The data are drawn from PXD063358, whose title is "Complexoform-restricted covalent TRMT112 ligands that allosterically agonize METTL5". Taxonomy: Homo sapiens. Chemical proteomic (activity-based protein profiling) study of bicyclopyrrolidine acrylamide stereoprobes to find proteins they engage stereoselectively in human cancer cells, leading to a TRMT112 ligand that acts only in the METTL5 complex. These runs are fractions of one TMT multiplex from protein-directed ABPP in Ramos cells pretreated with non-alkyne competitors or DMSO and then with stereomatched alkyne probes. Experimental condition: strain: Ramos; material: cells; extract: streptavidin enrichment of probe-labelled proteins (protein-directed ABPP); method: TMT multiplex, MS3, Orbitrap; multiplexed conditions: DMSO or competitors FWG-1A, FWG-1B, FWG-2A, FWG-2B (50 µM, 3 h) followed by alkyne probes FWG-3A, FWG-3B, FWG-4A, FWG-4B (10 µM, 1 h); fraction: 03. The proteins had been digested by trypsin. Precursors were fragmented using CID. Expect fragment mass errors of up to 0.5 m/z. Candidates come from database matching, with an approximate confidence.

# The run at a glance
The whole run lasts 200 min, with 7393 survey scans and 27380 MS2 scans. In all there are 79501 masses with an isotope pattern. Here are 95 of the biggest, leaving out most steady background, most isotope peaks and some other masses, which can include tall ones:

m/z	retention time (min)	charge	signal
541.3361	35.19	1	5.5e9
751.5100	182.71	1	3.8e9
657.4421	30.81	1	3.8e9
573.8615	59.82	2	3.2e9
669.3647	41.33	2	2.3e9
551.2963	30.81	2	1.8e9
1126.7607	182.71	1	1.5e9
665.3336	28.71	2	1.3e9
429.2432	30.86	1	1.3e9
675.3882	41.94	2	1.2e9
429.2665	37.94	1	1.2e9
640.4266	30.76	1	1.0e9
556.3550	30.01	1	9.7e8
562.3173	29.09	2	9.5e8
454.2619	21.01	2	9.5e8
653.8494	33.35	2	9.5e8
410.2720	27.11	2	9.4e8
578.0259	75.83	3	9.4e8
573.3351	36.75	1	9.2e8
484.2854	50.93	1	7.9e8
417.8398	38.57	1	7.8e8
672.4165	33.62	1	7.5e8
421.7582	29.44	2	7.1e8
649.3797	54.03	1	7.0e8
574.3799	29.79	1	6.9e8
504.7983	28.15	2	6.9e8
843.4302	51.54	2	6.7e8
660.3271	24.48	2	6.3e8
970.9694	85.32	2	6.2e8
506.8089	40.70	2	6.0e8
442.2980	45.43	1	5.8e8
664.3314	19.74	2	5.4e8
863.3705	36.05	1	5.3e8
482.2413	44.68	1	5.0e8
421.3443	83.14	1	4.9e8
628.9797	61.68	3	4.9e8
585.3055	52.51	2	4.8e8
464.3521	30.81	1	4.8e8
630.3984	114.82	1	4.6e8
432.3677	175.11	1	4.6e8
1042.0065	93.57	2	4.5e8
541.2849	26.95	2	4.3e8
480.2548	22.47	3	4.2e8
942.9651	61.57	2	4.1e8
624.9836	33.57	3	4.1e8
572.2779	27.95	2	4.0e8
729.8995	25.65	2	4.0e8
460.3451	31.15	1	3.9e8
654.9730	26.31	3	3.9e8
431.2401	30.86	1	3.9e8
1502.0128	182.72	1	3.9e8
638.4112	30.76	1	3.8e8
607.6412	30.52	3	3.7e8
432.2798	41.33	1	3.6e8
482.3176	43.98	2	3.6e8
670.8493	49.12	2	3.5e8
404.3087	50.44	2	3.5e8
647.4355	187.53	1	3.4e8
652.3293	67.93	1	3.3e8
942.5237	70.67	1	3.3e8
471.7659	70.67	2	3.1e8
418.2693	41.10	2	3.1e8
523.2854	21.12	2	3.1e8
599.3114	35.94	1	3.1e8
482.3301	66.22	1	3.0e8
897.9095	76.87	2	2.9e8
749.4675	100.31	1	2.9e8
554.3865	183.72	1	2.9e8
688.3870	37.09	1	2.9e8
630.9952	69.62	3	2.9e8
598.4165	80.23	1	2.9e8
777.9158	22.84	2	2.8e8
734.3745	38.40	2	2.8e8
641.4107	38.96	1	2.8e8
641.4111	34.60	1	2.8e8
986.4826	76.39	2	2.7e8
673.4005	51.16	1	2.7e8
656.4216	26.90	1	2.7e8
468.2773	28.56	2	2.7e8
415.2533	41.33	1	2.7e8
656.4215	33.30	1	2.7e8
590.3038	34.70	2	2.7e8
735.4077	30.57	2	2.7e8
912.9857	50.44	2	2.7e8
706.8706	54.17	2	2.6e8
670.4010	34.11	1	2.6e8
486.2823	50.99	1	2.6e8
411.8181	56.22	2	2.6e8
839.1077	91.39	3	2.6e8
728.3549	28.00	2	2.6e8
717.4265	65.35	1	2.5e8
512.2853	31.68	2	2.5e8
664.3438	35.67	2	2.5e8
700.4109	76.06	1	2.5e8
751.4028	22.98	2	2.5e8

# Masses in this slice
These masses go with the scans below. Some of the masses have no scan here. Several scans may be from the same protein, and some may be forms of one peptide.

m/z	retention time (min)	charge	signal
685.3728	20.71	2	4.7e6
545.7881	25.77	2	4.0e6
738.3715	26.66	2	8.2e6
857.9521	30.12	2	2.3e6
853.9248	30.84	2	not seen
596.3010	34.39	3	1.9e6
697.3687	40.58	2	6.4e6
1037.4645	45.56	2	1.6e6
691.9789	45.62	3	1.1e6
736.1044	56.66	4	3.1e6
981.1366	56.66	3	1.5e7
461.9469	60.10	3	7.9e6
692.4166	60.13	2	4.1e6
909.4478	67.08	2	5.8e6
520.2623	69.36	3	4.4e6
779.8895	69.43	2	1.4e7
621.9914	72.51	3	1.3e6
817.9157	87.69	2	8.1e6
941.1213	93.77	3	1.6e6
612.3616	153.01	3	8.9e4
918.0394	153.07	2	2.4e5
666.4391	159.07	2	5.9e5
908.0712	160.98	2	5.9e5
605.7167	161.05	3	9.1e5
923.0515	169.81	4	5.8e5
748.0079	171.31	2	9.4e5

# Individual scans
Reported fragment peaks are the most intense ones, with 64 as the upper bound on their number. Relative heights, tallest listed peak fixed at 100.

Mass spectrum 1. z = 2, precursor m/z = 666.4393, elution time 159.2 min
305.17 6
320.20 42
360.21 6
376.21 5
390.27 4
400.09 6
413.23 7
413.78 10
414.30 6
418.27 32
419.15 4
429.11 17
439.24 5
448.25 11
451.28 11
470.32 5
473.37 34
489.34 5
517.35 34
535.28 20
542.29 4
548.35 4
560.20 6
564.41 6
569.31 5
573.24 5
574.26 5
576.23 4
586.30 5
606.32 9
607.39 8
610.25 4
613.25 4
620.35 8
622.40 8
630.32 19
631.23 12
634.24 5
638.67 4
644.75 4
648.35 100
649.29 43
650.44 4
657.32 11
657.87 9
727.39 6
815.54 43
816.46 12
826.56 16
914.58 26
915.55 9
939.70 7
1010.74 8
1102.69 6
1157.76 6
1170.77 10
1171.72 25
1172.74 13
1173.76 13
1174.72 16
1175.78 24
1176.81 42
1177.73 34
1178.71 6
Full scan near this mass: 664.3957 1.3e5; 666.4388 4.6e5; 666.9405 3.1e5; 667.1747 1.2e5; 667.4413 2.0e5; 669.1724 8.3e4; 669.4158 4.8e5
Peak assignments: 815.54 -> y7, 914.58 -> y8 +V, 418.27 -> b1 +(tmtpro)-L, 517.35 -> b2 +V, 727.39 -> b4 +PL, 826.56 -> b5 +V, 939.70 -> b6 +I, 1010.74 -> b7 +A, 1157.76 -> b8 +F, 305.17 -> y2-17, 376.21 -> y3-17, 390.27 -> a1, 657.32 -> prec-18^2, 419.15 -> b1 13C, 816.46 -> y7 13C, 915.55 -> y8 13C
Candidate sequences:
#1 (tmtpro)-LVPLVIAFR: almost certain, 99%
Protein: Terminal uridylyltransferase 7 (TUT7, Q5VYS8)

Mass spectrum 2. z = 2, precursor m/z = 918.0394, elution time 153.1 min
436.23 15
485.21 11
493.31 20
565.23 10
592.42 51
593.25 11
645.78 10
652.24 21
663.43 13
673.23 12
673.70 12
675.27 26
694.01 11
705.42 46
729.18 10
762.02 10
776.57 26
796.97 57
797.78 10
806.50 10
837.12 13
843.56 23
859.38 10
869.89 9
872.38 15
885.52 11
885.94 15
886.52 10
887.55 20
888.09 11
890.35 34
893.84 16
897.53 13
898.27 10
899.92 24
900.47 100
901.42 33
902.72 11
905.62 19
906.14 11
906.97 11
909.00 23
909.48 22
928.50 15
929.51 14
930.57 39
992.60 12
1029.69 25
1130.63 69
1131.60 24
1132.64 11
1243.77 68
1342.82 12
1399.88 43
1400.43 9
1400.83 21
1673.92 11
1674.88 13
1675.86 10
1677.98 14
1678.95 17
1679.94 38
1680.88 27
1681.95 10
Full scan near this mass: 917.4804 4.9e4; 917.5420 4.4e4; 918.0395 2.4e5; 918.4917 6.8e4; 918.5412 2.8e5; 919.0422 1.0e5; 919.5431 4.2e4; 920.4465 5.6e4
Peak assignments: 843.56 -> y9, 930.57 -> y10 +S, 1029.69 -> y11 +V, 1130.63 -> y12 +T, 1243.77 -> y13 +I, 1342.82 -> y14 +V, 1399.88 -> y15 +G, 436.23 -> b1 +(tmtpro)-M, 493.31 -> b2 +G, 592.42 -> b3 +V, 705.42 -> b4 +I, 806.50 -> b5 +T, 905.62 -> b6 +V, 992.60 -> b7 +S, 887.55 -> b6-18, 909.00 -> prec-18^2, 593.25 -> b3 13C, 1131.60 -> y12 13C
Candidate sequences:
#1 (tmtpro)-MGVITVSGLAGLVSAR: almost certain, 99%
Protein: MICOS complex subunit MIC27 (APOOL, Q6UXV4)

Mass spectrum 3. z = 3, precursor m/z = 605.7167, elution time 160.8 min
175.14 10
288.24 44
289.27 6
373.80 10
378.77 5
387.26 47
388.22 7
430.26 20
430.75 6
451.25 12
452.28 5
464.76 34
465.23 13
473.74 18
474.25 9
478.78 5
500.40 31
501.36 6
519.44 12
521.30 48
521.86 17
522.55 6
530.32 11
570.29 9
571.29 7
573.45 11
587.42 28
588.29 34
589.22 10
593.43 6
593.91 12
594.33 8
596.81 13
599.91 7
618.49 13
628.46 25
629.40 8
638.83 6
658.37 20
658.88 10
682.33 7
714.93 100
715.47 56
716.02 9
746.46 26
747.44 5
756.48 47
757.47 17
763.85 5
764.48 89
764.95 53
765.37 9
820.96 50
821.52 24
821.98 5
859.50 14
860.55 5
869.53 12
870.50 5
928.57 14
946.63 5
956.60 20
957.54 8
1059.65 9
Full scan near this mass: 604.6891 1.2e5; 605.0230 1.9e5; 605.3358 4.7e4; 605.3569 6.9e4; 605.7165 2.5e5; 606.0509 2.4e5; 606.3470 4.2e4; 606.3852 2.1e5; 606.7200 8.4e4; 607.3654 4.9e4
Peak assignments: 175.14 -> y1 +R, 288.24 -> y2 +L, 387.26 -> y3 +V, 500.40 -> y4 +L, 628.46 -> y5 +Q, 756.48 -> y6 +Q, 378.77 -> y6^2, 869.53 -> y7 +L, 956.60 -> y8 +S, 478.78 -> y8^2, 519.44 -> b2 +(tmtpro)-TL, 618.49 -> b3 +V, 746.46 -> b4 +Q, 859.50 -> b5 +L, 430.26 -> b5^2, 946.63 -> b6 +S, 473.74 -> b6^2, 1059.65 -> b7 +L, 530.32 -> b7^2, 594.33 -> b8^2 +Q, 658.37 -> b9^2 +Q, 714.93 -> b10^2 +L, 764.48 -> b11^2 +V, 820.96 -> b12^2 +L, 928.57 -> b6-18, 464.76 -> b6-18^2, 521.30 -> b7-18^2, 388.22 -> y3 13C, 629.40 -> y5 13C, 747.44 -> b4 13C, 757.47 -> y6 13C, 860.55 -> b5 13C, 870.50 -> y7 13C, 957.54 -> y8 13C
Candidate sequences:
#1 (tmtpro)-TLVQLSLQQLVLR: almost certain, 99%
Protein: Endoplasmic reticulum metallopeptidase 1 (ERMP1, Q7Z2K6)

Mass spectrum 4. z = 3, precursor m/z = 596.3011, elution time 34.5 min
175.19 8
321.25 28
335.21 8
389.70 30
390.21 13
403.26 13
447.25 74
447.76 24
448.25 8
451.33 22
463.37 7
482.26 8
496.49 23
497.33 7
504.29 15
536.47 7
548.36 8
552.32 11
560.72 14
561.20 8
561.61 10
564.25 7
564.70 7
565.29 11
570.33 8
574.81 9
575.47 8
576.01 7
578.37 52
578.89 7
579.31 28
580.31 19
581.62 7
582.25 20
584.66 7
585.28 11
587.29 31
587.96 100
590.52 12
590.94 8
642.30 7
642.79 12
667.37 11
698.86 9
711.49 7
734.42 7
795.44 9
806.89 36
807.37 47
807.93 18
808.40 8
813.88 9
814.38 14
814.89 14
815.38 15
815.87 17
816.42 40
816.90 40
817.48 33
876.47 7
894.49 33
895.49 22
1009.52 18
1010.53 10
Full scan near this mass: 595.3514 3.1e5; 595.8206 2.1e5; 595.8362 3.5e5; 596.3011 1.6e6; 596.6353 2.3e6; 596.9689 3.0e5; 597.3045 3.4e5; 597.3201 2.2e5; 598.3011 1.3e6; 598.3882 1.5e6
Peak assignments: 175.19 -> y1 +R, 504.29 -> y4 +LTD, 667.37 -> y5 +Y, 795.44 -> y6 +Q, 894.49 -> y7 +V, 1009.52 -> y8 +D, 548.36 -> b2 +(tmtpro)-SR, 389.70 -> b4^2 +DD, 447.25 -> b5^2 +D, 560.72 -> b7^2 +VQ, 642.79 -> b8^2 +Y, 807.37 -> b11^2 +LTD, 590.52 -> prec-18^3, 895.49 -> y7 13C, 1010.53 -> y8 13C
Candidate sequences:
#1 (tmtpro)-SRDDDVQYLTDR: almost certain, 99%
Protein: Leucine-rich repeat serine/threonine-protein kinase 1 (LRRK1, Q38SD2)

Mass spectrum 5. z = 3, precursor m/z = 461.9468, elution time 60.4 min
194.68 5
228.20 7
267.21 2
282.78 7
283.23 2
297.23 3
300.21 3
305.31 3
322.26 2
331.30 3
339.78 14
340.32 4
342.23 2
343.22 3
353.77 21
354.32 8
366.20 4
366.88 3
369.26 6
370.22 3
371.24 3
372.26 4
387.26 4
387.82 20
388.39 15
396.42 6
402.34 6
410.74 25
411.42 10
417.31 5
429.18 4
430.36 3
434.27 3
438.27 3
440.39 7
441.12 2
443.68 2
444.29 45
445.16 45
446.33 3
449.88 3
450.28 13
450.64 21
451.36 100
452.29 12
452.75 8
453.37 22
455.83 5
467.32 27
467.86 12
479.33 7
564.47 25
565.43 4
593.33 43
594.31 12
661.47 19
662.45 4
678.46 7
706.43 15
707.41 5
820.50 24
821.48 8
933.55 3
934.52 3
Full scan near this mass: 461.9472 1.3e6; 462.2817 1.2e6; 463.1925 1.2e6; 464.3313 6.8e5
Peak assignments: 451.36 -> y1 +K(tmtpro), 564.47 -> y2 +I, 678.46 -> y3 +N, 339.78 -> y3^2, 706.43 -> b4, 353.77 -> b4^2, 820.50 -> b5 +N, 410.74 -> b5^2, 933.55 -> b6 +I, 467.32 -> b6^2, 661.47 -> y3-17, 452.29 -> y1 13C, 565.43 -> y2 13C, 662.45 -> y3-17 13C, 707.41 -> b4 13C, 821.48 -> b5 13C
Candidate sequences:
#1 (tmtpro)-AVAC(cam)NIK(tmtpro): highly likely, 85%
#2 none of these: less likely, 15%
Protein: A-kinase anchor protein 17A (AKAP17A, Q02040)

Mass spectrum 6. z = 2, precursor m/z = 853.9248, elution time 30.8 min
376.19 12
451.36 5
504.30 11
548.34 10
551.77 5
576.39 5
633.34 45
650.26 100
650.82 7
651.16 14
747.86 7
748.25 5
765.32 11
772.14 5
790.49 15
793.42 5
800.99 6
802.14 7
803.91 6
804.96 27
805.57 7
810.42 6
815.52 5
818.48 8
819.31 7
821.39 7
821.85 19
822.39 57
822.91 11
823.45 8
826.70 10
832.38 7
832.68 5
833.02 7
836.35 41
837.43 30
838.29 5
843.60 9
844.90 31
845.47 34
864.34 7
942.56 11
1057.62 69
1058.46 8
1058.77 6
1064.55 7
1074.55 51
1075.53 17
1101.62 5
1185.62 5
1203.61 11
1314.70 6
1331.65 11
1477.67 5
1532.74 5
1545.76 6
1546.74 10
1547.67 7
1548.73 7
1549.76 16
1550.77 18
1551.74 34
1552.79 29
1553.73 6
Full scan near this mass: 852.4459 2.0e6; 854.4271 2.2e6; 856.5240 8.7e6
Peak assignments: 650.26 -> y7, 765.32 -> y8 +D, 864.34 -> y9 +V, 1074.55 -> y11 +PL, 1203.61 -> y12 +E, 1331.65 -> y13 +Q, 376.19 -> b1 +(tmtpro)-A, 504.30 -> b2 +Q, 633.34 -> b3 +E, 843.60 -> b5 +PL, 942.56 -> b6 +V, 1057.62 -> b7 +D, 1532.74 -> b13, 748.25 -> y8-17, 1185.62 -> y12-18, 815.52 -> a5, 844.90 -> prec-18^2, 1058.46 -> b7 13C, 1075.53 -> y11 13C
Candidate sequences:
#1 (tmtpro)-AQEPLVDGC(cam)SGGGR: almost certain, 99%
Protein: Endoplasmic reticulum metallopeptidase 1 (ERMP1, Q7Z2K6)

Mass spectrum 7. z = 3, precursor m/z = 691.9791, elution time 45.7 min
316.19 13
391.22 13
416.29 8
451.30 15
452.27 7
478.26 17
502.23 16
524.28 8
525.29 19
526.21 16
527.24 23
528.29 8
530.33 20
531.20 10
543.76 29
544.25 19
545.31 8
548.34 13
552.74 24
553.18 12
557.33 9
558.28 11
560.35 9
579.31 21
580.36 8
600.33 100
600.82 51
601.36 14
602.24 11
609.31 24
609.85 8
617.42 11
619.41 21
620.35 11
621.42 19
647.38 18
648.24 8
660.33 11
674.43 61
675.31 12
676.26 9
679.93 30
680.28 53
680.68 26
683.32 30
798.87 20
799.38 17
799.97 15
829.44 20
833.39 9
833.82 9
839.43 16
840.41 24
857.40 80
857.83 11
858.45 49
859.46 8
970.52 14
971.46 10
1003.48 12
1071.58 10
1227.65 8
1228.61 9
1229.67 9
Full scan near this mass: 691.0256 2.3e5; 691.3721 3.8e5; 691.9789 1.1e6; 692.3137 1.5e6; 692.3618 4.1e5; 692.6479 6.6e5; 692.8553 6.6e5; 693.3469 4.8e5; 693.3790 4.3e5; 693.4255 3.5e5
Peak assignments: 391.22 -> y3 +TDR, 478.26 -> y4 +S, 579.31 -> y5 +T, 857.40 -> y7 +YD, 970.52 -> y8 +I, 1071.58 -> y9 +T, 840.41 -> b5, 1003.48 -> b6 +Y, 552.74 -> b7^2 +T, 798.87 -> b11^2, 600.33 -> b8-18^2, 580.36 -> y5 13C, 971.46 -> y8 13C
Candidate sequences:
#1 (tmtpro)-EDM(ox)SGYTIYDTSTDR: almost certain, 99%
Protein: Interferon-stimulated gene 20 kDa protein (ISG20, Q96AZ6)

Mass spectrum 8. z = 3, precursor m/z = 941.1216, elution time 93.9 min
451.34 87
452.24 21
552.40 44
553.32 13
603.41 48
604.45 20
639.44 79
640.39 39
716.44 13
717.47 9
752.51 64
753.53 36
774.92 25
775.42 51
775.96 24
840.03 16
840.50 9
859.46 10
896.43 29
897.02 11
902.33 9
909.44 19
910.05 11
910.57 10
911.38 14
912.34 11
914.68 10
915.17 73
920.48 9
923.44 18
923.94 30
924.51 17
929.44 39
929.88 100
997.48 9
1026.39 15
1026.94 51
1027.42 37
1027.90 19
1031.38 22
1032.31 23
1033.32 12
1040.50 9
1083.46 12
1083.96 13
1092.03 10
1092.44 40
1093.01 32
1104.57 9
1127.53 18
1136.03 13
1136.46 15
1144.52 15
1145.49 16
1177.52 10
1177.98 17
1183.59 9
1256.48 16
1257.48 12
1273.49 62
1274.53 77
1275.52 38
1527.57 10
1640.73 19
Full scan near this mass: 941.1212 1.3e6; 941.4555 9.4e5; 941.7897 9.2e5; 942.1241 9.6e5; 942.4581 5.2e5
Peak assignments: 451.34 -> y1 +K(tmtpro), 552.40 -> y2 +T, 639.44 -> y3 +S, 752.51 -> y4 +L, 775.42 -> y12^2, 896.43 -> y14^2 +LE, 859.46 -> b7, 1031.38 -> b9 +GD, 1144.52 -> b10 +L, 1273.49 -> b11 +E, 1092.44 -> b20^2, 1256.48 -> b11-17, 452.24 -> y1 13C, 553.32 -> y2 13C, 640.39 -> y3 13C, 753.53 -> y4 13C, 1257.48 -> b11-17 13C
Candidate sequences:
#1 NEENEQDGDLEGPVIDESVLSTK(tmtpro): highly likely, 90%
Protein: Terminal uridylyltransferase 7 (TUT7, Q5VYS8)

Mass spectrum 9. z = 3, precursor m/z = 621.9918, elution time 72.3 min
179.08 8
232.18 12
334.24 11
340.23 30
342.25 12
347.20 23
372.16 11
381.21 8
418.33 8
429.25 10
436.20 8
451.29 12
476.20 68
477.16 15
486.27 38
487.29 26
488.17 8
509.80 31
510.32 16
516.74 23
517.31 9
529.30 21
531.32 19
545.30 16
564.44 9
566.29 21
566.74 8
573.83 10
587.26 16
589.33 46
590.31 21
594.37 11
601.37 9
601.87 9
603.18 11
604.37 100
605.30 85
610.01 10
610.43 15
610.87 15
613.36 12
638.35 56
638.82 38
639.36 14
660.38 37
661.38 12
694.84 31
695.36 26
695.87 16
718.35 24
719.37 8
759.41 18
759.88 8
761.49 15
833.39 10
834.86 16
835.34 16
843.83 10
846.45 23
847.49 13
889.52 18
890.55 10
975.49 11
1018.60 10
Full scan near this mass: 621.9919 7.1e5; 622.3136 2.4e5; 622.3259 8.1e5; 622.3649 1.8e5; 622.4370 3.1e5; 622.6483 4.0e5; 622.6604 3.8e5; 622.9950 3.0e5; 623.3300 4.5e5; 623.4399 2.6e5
Peak assignments: 232.18 -> y2 +GR, 347.20 -> y3 +D, 476.20 -> y4 +E, 589.33 -> y5 +I, 718.35 -> y6 +E, 846.45 -> y7 +Q, 975.49 -> y8 +E, 418.33 -> b1 +(tmtpro)-L, 531.32 -> b2 +L, 660.38 -> b3 +E, 761.49 -> b4 +T, 381.21 -> b4^2, 889.52 -> b5 +Q, 1018.60 -> b6 +E, 509.80 -> b6^2, 573.83 -> b7^2 +Q, 638.35 -> b8^2 +E, 694.84 -> b9^2 +I, 759.41 -> b10^2 +E, 477.16 -> y4 13C, 590.31 -> y5 13C, 661.38 -> b3 13C, 719.37 -> y6 13C, 847.49 -> y7 13C, 890.55 -> b5 13C
Candidate sequences:
#1 (tmtpro)-LLETQEQEIEDGR: almost certain, 99%
Protein: Kinesin-like protein KIF15 (KIF15, Q9NS87)

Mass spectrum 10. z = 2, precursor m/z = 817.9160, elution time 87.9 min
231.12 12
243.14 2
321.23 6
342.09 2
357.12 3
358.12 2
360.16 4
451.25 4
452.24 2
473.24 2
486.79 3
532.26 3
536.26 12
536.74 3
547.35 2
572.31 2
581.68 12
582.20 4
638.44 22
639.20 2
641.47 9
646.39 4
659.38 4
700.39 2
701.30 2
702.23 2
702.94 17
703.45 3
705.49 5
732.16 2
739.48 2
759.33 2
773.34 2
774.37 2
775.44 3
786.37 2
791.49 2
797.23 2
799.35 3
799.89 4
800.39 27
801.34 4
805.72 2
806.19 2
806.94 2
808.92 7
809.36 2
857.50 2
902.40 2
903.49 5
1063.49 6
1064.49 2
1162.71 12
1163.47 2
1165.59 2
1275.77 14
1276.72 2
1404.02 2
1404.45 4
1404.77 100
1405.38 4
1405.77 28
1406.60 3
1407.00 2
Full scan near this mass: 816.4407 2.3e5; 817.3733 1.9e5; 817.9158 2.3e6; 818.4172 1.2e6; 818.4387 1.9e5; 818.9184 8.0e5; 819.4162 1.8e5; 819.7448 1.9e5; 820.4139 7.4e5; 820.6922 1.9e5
Peak assignments: 231.12 -> y2 +PD, 360.16 -> y3 +E, 473.24 -> y4 +L, 547.35 -> b2 +(tmtpro)-EI, 646.39 -> b3 +V, 775.44 -> b4 +E, 903.49 -> b5 +Q, 1063.49 -> b6 +C(cam), 1162.71 -> b7 +V, 1275.77 -> b8 +L, 1404.77 -> b9 +E, 342.09 -> y3-18, 808.92 -> prec-18^2, 1064.49 -> b6 13C, 1276.72 -> b8 13C
Candidate sequences:
#1 (tmtpro)-EIVEQC(cam)VLEPD: almost certain, 99%
Protein: Cytosolic iron-sulfur assembly component 2A (CIAO2A, Q9H5X1)

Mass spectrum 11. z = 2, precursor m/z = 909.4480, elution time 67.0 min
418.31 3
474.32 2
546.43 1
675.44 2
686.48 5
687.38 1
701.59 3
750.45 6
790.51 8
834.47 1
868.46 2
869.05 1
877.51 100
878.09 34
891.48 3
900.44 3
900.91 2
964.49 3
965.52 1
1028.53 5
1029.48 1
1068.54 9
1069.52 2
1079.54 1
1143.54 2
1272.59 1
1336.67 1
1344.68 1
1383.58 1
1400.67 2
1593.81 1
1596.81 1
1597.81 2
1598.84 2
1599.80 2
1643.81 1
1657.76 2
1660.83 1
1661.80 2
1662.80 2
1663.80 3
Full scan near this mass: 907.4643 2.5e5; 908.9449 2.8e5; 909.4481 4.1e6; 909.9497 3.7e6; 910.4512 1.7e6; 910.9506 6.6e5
Peak assignments: 474.32 -> y4, 750.45 -> y6 +M(ox)E, 1028.53 -> y8 +YD, 418.31 -> b1 +(tmtpro)-L, 546.43 -> b2 +Q, 675.44 -> b3 +E, 790.51 -> b4 +D, 1068.54 -> b6 +YD, 1344.68 -> b8 +M(ox)E, 1643.81 -> b11 +SVL, 900.44 -> prec-18^2, 1029.48 -> y8 13C, 1069.52 -> b6 13C
Candidate sequences:
#1 (tmtpro)-LQEDYDM(ox)ESVLR: almost certain, 99%
Protein: Serpin B9 (SERPINB9, P50453)

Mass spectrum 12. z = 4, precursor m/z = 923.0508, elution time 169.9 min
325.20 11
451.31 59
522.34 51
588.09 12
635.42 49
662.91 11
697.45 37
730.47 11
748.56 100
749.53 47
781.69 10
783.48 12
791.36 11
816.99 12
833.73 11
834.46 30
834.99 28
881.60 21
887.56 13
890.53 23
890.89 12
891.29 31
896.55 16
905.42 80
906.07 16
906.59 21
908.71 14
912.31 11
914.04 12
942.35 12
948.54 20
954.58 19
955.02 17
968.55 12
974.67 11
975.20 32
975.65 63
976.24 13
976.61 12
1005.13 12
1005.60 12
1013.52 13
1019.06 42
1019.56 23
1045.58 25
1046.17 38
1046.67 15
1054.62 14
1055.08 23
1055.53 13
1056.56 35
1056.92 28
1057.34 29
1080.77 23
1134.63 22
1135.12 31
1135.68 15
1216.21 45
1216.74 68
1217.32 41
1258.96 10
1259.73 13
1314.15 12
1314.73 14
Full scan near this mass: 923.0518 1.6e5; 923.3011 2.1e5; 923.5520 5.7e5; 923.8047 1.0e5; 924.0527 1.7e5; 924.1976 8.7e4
Peak assignments: 451.31 -> y1 +K(tmtpro), 522.34 -> y2 +A, 635.42 -> y3 +I, 748.56 -> y4 +I, 1258.96 -> y9, 662.91 -> b6^2, 783.48 -> b9^2 +GLA, 834.46 -> b10^2 +T, 890.53 -> b11^2 +L, 954.58 -> b13^2 +GA, 1005.60 -> b14^2 +T, 1055.08 -> b15^2 +V, 1135.12 -> b16^2 +C(cam), 1216.21 -> b17^2 +Y, 1314.73 -> b19^2 +PV, 730.47 -> y4-18, 1045.58 -> y7-17 or b15-18^2, 749.53 -> y4 13C
Candidate sequences:
#1 (tmtpro)-K(tmtpro)ITYPLGLATLGATVC(cam)YPVQSVIIAK(tmtpro): almost certain, 99%
Protein: MICOS complex subunit MIC27 (APOOL, Q6UXV4)

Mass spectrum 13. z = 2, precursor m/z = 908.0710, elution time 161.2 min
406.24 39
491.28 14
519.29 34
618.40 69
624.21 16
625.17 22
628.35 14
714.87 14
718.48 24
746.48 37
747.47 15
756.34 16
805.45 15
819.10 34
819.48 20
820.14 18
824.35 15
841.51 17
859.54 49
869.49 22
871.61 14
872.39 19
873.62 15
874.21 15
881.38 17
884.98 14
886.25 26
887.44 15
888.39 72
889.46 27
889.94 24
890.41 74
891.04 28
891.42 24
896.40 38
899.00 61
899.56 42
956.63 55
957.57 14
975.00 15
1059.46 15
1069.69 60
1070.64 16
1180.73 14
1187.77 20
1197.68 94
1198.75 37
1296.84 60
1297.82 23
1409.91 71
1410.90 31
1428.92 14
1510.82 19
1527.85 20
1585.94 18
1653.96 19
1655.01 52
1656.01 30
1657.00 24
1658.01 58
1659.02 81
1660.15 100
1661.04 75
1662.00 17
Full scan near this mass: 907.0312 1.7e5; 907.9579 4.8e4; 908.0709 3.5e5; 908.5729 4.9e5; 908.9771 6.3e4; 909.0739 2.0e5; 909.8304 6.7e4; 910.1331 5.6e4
Same neutral mass as scan 3, at another charge and at about the same time. The peaks in common include scan 3's b2, b3, b4, b5, y5, y6, y7 and y8.
Peak assignments: 628.35 -> y5, 756.34 -> y6 +Q, 869.49 -> y7 +L, 956.63 -> y8 +S, 1069.69 -> y9 +L, 1197.68 -> y10 +Q, 1296.84 -> y11 +V, 1409.91 -> y12 +L, 406.24 -> b1 +(tmtpro)-T, 519.29 -> b2 +L, 618.40 -> b3 +V, 746.48 -> b4 +Q, 859.54 -> b5 +L, 1187.77 -> b8 +SLQ, 1428.92 -> b10 +QL, 1527.85 -> b11 +V, 1180.73 -> y10-17, 841.51 -> b5-18, 1510.82 -> b11-17, 491.28 -> a2, 718.48 -> a4, 899.00 -> prec-18^2, 747.47 -> b4 13C, 957.57 -> y8 13C, 1070.64 -> y9 13C, 1198.75 -> y10 13C, 1410.90 -> y12 13C
Candidate sequences:
#1 (tmtpro)-TLVQLSLQQLVLR: almost certain, 99%
Protein: Endoplasmic reticulum metallopeptidase 1 (ERMP1, Q7Z2K6)

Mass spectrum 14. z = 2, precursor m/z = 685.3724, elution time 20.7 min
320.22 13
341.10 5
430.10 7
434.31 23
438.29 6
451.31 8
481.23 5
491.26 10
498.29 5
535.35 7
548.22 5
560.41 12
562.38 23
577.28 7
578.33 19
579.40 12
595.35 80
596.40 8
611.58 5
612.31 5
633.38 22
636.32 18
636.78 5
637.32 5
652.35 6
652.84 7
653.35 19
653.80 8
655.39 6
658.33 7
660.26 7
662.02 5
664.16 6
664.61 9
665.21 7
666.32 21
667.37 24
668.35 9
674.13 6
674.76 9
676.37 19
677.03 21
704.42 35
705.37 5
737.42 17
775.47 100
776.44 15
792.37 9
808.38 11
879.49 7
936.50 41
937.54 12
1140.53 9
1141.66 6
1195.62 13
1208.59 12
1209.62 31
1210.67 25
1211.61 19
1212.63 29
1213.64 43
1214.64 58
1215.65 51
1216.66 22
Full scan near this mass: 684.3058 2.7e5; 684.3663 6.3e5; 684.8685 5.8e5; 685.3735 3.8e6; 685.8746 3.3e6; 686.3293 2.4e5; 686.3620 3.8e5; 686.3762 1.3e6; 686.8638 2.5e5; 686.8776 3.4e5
Peak assignments: 498.29 -> y4, 595.35 -> y5 +P, 666.32 -> y6 +A, 737.42 -> y7 +A, 808.38 -> y8 +A, 879.49 -> y9 +A, 936.50 -> y10 +G, 434.31 -> b1 +(tmtpro)-E, 491.26 -> b2 +G, 562.38 -> b3 +A, 633.38 -> b4 +A, 704.42 -> b5 +A, 775.47 -> b6 +A, 1195.62 -> b10, 481.23 -> y4-17, 577.28 -> y5-18, 578.33 -> y5-17, 676.37 -> prec-18^2, 596.40 -> y5 13C, 705.37 -> b5 13C, 776.44 -> b6 13C, 937.54 -> y10 13C
Candidate sequences:
#1 (tmtpro)-EGAAAAPPPER: almost certain, 99%
Protein: Endoplasmic reticulum metallopeptidase 1 (ERMP1, Q7Z2K6)

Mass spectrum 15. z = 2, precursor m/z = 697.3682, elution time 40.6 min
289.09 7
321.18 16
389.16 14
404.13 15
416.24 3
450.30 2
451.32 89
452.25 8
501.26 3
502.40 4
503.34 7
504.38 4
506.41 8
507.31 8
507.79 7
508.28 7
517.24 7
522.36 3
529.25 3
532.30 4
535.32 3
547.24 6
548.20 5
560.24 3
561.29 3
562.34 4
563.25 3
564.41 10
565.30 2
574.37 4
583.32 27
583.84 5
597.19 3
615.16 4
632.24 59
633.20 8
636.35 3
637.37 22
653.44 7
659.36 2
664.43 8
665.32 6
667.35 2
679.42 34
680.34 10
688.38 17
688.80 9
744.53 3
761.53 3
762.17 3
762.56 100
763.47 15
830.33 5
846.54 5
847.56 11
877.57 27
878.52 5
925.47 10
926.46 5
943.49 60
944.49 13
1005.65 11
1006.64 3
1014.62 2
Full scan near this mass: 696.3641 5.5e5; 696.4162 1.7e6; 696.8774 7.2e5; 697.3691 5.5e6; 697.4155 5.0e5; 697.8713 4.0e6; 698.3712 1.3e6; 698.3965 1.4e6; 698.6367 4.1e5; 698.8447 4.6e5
Peak assignments: 451.32 -> y1 +K(tmtpro), 564.41 -> y2 +I, 762.56 -> y4 +PT, 877.57 -> y5 +D, 1005.65 -> y6 +Q, 503.34 -> y6^2, 583.32 -> y7^2 +C(cam), 389.16 -> b3 +DLC(cam), 517.24 -> b4 +Q, 632.24 -> b5 +D, 830.33 -> b7 +PT, 943.49 -> b8 +I, 744.53 -> y4-18, 615.16 -> b5-17, 925.47 -> b8-18, 688.38 -> prec-18^2, 452.25 -> y1 13C, 565.30 -> y2 13C, 633.20 -> b5 13C, 763.47 -> y4 13C, 878.52 -> y5 13C, 944.49 -> b8 13C, 1006.64 -> y6 13C
Candidate sequences:
#1 DLC(cam)QDPTIK(tmtpro): almost certain, 99%
Protein: ADP-ribosyl cyclase/cyclic ADP-ribose hydrolase 1 (CD38, P28907)

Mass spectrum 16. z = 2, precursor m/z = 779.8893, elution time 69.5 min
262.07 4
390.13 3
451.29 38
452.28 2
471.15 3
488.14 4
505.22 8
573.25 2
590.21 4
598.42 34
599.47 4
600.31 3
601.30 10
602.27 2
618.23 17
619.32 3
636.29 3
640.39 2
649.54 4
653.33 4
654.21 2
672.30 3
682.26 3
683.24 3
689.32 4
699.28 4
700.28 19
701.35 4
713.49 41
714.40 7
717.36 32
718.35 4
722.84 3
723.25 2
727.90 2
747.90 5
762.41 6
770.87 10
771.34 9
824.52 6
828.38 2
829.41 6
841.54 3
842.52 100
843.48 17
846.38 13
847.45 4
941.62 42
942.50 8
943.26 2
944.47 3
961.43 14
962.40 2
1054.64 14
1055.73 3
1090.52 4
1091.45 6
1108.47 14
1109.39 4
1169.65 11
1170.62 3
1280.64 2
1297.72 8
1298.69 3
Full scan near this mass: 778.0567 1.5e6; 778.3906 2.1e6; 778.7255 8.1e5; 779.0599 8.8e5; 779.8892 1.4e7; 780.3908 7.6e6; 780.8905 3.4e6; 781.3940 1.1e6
Peak assignments: 451.29 -> y1 +K(tmtpro), 598.42 -> y2 +F, 713.49 -> y3 +D, 842.52 -> y4 +E, 941.62 -> y5 +V, 1054.64 -> y6 +L, 1169.65 -> y7 +D, 1297.72 -> y8 +Q, 649.54 -> y8^2, 262.07 -> b2 +NM(ox), 390.13 -> b3 +Q, 505.22 -> b4 +D, 618.23 -> b5 +L, 717.36 -> b6 +V, 846.38 -> b7 +E, 961.43 -> b8 +D, 1108.47 -> b9 +F, 824.52 -> y4-18, 1280.64 -> y8-17, 488.14 -> b4-17, 601.30 -> b5-17, 699.28 -> b6-18, 700.28 -> b6-17, 828.38 -> b7-18, 829.41 -> b7-17, 944.47 -> b8-17, 1090.52 -> b9-18, 1091.45 -> b9-17, 689.32 -> a6, 770.87 -> prec-18^2, 452.28 -> y1 13C, 599.47 -> y2 13C, 602.27 -> b5-17 13C, 619.32 -> b5 13C, 701.35 -> b6-17 13C, 714.40 -> y3 13C, 718.35 -> b6 13C, 843.48 -> y4 13C, 847.45 -> b7 13C, 942.50 -> y5 13C, 962.40 -> b8 13C, 1055.73 -> y6 13C, 1109.39 -> b9 13C, 1170.62 -> y7 13C, 1298.69 -> y8 13C
Candidate sequences:
#1 NM(ox)QDLVEDFK(tmtpro): almost certain, 99%
Protein: Keratin, type II cytoskeletal 5 (KRT5, P13647) (or a close relative), a common contaminant

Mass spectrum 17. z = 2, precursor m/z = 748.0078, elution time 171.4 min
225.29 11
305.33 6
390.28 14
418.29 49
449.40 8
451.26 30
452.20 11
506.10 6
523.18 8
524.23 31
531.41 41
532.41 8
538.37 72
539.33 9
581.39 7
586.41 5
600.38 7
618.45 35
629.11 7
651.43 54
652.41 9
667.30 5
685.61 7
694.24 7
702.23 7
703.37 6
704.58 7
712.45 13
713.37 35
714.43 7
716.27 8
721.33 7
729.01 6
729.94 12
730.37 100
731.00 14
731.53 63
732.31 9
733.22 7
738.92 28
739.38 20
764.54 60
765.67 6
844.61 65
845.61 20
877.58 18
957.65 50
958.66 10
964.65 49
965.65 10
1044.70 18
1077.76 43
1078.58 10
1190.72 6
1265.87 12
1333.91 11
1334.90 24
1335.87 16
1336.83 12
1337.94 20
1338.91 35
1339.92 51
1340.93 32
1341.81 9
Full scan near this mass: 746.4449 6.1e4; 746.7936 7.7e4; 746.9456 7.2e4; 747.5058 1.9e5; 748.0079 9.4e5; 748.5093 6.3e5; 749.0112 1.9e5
Peak assignments: 451.26 -> y1 +K(tmtpro), 538.37 -> y2 +S, 651.43 -> y3 +L, 764.54 -> y4 +L, 877.58 -> y5 +I, 964.65 -> y6 +S, 1077.76 -> y7 +L, 418.29 -> b1 +(tmtpro)-L, 531.41 -> b2 +L, 618.45 -> b3 +S, 844.61 -> b5 +IL, 957.65 -> b6 +L, 1044.70 -> b7 +S, 600.38 -> b3-18, 390.28 -> a1, 738.92 -> prec-18^2, 452.20 -> y1 13C, 532.41 -> b2 13C, 539.33 -> y2 13C, 652.41 -> y3 13C, 765.67 -> y4 13C, 845.61 -> b5 13C, 958.66 -> b6 13C, 965.65 -> y6 13C, 1078.58 -> y7 13C
Candidate sequences:
#1 (tmtpro)-LLSILLSK(tmtpro): highly likely, 90%
#2 (tmtpro)-ILSILLSK(tmtpro): less likely, 10%
I/L variants: identical fragment masses.
Protein: A-kinase anchor protein 17A (AKAP17A, Q02040) (or a close relative)

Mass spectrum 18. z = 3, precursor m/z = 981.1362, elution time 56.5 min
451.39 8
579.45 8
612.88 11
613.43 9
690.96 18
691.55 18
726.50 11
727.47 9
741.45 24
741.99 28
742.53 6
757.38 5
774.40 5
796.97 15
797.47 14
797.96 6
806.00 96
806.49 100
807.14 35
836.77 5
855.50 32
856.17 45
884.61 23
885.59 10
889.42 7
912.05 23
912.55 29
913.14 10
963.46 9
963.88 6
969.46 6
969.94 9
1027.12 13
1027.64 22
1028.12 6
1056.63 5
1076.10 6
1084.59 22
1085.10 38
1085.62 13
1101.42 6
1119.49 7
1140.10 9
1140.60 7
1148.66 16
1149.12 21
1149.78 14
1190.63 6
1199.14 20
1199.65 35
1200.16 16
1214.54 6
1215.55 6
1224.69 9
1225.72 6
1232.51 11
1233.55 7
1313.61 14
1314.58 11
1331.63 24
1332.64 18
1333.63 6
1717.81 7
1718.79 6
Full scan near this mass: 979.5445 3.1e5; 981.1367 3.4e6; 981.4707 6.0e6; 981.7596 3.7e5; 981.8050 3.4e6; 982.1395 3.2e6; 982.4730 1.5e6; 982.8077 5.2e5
Peak assignments: 451.39 -> y1 +K(tmtpro), 579.45 -> y2 +Q, 726.50 -> y3 +F, 884.61 -> y5 +GT, 1056.63 -> y7 +GD, 1224.69 -> y9 +PA, 612.88 -> y9^2, 690.96 -> y10^2 +R, 741.45 -> y11^2 +T, 806.00 -> y12^2 +E, 855.50 -> y13^2 +V, 912.05 -> y14^2 +L, 1027.12 -> y16^2 +TE, 1084.59 -> y17^2 +D, 1148.66 -> y18^2 +Q, 1199.14 -> y19^2 +T, 774.40 -> b7, 889.42 -> b8 +D, 1119.49 -> b10 +TE, 1232.51 -> b11 +L, 1331.63 -> b12 +V, 1717.81 -> b15 +ETR, 796.97 -> y12-18^2, 757.38 -> b7-17, 1101.42 -> b10-18, 1214.54 -> b11-18, 1313.61 -> b12-18, 885.59 -> y5 13C, 1225.72 -> y9 13C, 1233.55 -> b11 13C, 1314.58 -> b12-18 13C, 1332.64 -> b12 13C, 1718.79 -> b15 13C
Candidate sequences:
#1 DGEDQTQDTELVETRPAGDGTFQK(tmtpro): almost certain, 99%
Protein: HLA class I histocompatibility antigen, A alpha chain (HLA-A, P04439) (or a close relative)

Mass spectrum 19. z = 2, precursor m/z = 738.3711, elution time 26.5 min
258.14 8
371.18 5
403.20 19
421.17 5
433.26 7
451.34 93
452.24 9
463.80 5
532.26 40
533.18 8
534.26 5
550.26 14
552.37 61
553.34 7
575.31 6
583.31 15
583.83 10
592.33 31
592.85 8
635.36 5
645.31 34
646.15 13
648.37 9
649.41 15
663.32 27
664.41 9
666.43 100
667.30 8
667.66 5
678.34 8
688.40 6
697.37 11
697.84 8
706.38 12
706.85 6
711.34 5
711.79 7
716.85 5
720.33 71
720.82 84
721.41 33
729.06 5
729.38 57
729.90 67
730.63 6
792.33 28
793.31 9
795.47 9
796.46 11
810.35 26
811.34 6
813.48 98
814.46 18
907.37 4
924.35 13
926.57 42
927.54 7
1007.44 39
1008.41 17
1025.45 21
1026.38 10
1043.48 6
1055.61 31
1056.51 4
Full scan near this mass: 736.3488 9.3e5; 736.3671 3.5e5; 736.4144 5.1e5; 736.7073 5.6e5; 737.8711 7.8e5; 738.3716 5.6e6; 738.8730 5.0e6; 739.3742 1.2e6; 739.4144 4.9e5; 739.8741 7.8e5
Peak assignments: 451.34 -> y1 +K(tmtpro), 552.37 -> y2 +T, 666.43 -> y3 +N, 813.48 -> y4 +M(ox), 926.57 -> y5 +L, 463.80 -> y5^2, 1055.61 -> y6 +E, 592.33 -> y7^2 +Q, 421.17 -> b3 +EYQ, 550.26 -> b4 +E, 663.32 -> b5 +L, 810.35 -> b6 +M(ox), 924.35 -> b7 +N, 1025.45 -> b8 +T, 433.26 -> y1-18, 648.37 -> y3-18, 649.41 -> y3-17, 795.47 -> y4-18, 796.46 -> y4-17, 583.31 -> y7-18^2, 403.20 -> b3-18, 532.26 -> b4-18, 645.31 -> b5-18, 792.33 -> b6-18, 907.37 -> b7-17, 1007.44 -> b8-18, 635.36 -> a5, 729.38 -> prec-18^2, 452.24 -> y1 13C, 553.34 -> y2 13C, 646.15 -> b5-18 13C, 664.41 -> b5 13C, 667.30 -> y3 13C, 811.34 -> b6 13C, 814.46 -> y4 13C, 927.54 -> y5 13C, 1026.38 -> b8 13C, 1056.51 -> y6 13C
Candidate sequences:
#1 EYQELM(ox)NTK(tmtpro): almost certain, 99%
Protein: Keratin, type II cytoskeletal 5 (KRT5, P13647) (or a close relative), a common contaminant

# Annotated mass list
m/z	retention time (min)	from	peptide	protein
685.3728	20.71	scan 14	(tmtpro)-EGAAAAPPPER	ERMP1
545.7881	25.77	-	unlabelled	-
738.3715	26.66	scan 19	EYQELM(ox)NTK(tmtpro)	KRT5 (or a close relative), a contaminant
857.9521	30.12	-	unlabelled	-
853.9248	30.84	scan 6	(tmtpro)-AQEPLVDGC(cam)SGGGR	ERMP1
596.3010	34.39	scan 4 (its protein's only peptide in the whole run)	(tmtpro)-SRDDDVQYLTDR	LRRK1 (rests on one peptide)
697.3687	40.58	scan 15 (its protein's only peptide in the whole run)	DLC(cam)QDPTIK(tmtpro)	CD38 (rests on one peptide)
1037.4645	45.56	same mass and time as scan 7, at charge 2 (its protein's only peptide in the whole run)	(tmtpro)-EDM(ox)SGYTIYDTSTDR	ISG20 (rests on one peptide)
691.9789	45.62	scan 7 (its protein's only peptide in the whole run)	(tmtpro)-EDM(ox)SGYTIYDTSTDR	ISG20 (rests on one peptide)
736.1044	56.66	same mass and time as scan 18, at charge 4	DGEDQTQDTELVETRPAGDGTFQK(tmtpro)	HLA-A (or a close relative)
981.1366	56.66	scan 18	DGEDQTQDTELVETRPAGDGTFQK(tmtpro)	HLA-A (or a close relative)
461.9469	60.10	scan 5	(tmtpro)-AVAC(cam)NIK(tmtpro)	AKAP17A
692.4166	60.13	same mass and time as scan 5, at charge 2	(tmtpro)-AVAC(cam)NIK(tmtpro)	AKAP17A
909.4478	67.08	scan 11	(tmtpro)-LQEDYDM(ox)ESVLR	SERPINB9
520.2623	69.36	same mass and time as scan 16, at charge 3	NM(ox)QDLVEDFK(tmtpro)	KRT5 (or a close relative), a contaminant
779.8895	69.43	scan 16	NM(ox)QDLVEDFK(tmtpro)	KRT5 (or a close relative), a contaminant
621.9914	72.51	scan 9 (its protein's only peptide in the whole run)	(tmtpro)-LLETQEQEIEDGR	KIF15 (rests on one peptide)
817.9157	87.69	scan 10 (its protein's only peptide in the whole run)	(tmtpro)-EIVEQC(cam)VLEPD	CIAO2A (rests on one peptide)
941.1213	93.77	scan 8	NEENEQDGDLEGPVIDESVLSTK(tmtpro)	TUT7
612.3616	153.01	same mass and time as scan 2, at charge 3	(tmtpro)-MGVITVSGLAGLVSAR	APOOL
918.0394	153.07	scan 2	(tmtpro)-MGVITVSGLAGLVSAR	APOOL
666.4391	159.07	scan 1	(tmtpro)-LVPLVIAFR	TUT7
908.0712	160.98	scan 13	(tmtpro)-TLVQLSLQQLVLR	ERMP1
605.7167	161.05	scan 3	(tmtpro)-TLVQLSLQQLVLR	ERMP1
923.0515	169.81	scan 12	(tmtpro)-K(tmtpro)ITYPLGLATLGATVC(cam)YPVQSVIIAK(tmtpro)	APOOL
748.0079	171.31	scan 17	(tmtpro)-LLSILLSK(tmtpro)	AKAP17A (or a close relative)

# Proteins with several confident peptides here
- Scans 1 and 8: 2 peptides of Terminal uridylyltransferase 7 (TUT7, Q5VYS8). These scans cover residues 190-212 and 433-441 of its 1495 residues.
- Scans 2 and 12: 2 peptides of MICOS complex subunit MIC27 (APOOL, Q6UXV4). These scans cover residues 115-130 and 137-162 of its 268 residues.
- Scans 3, 6, 13 and 14: 3 peptides of Endoplasmic reticulum metallopeptidase 1 (ERMP1, Q7Z2K6). These scans cover residues 21-31, 35-48 and 86-98 of its 904 residues.
- Scans 5 and 17: 2 peptides of A-kinase anchor protein 17A (AKAP17A, Q02040). These scans cover residues 248-254 and 438-445 of its 695 residues. 1 of the peptides could also come from a close relative.
- Scans 16 and 19: 2 peptides of Keratin, type II cytoskeletal 5 (KRT5, P13647), a common contaminant. These scans cover residues 246-255 and 452-460 of its 590 residues.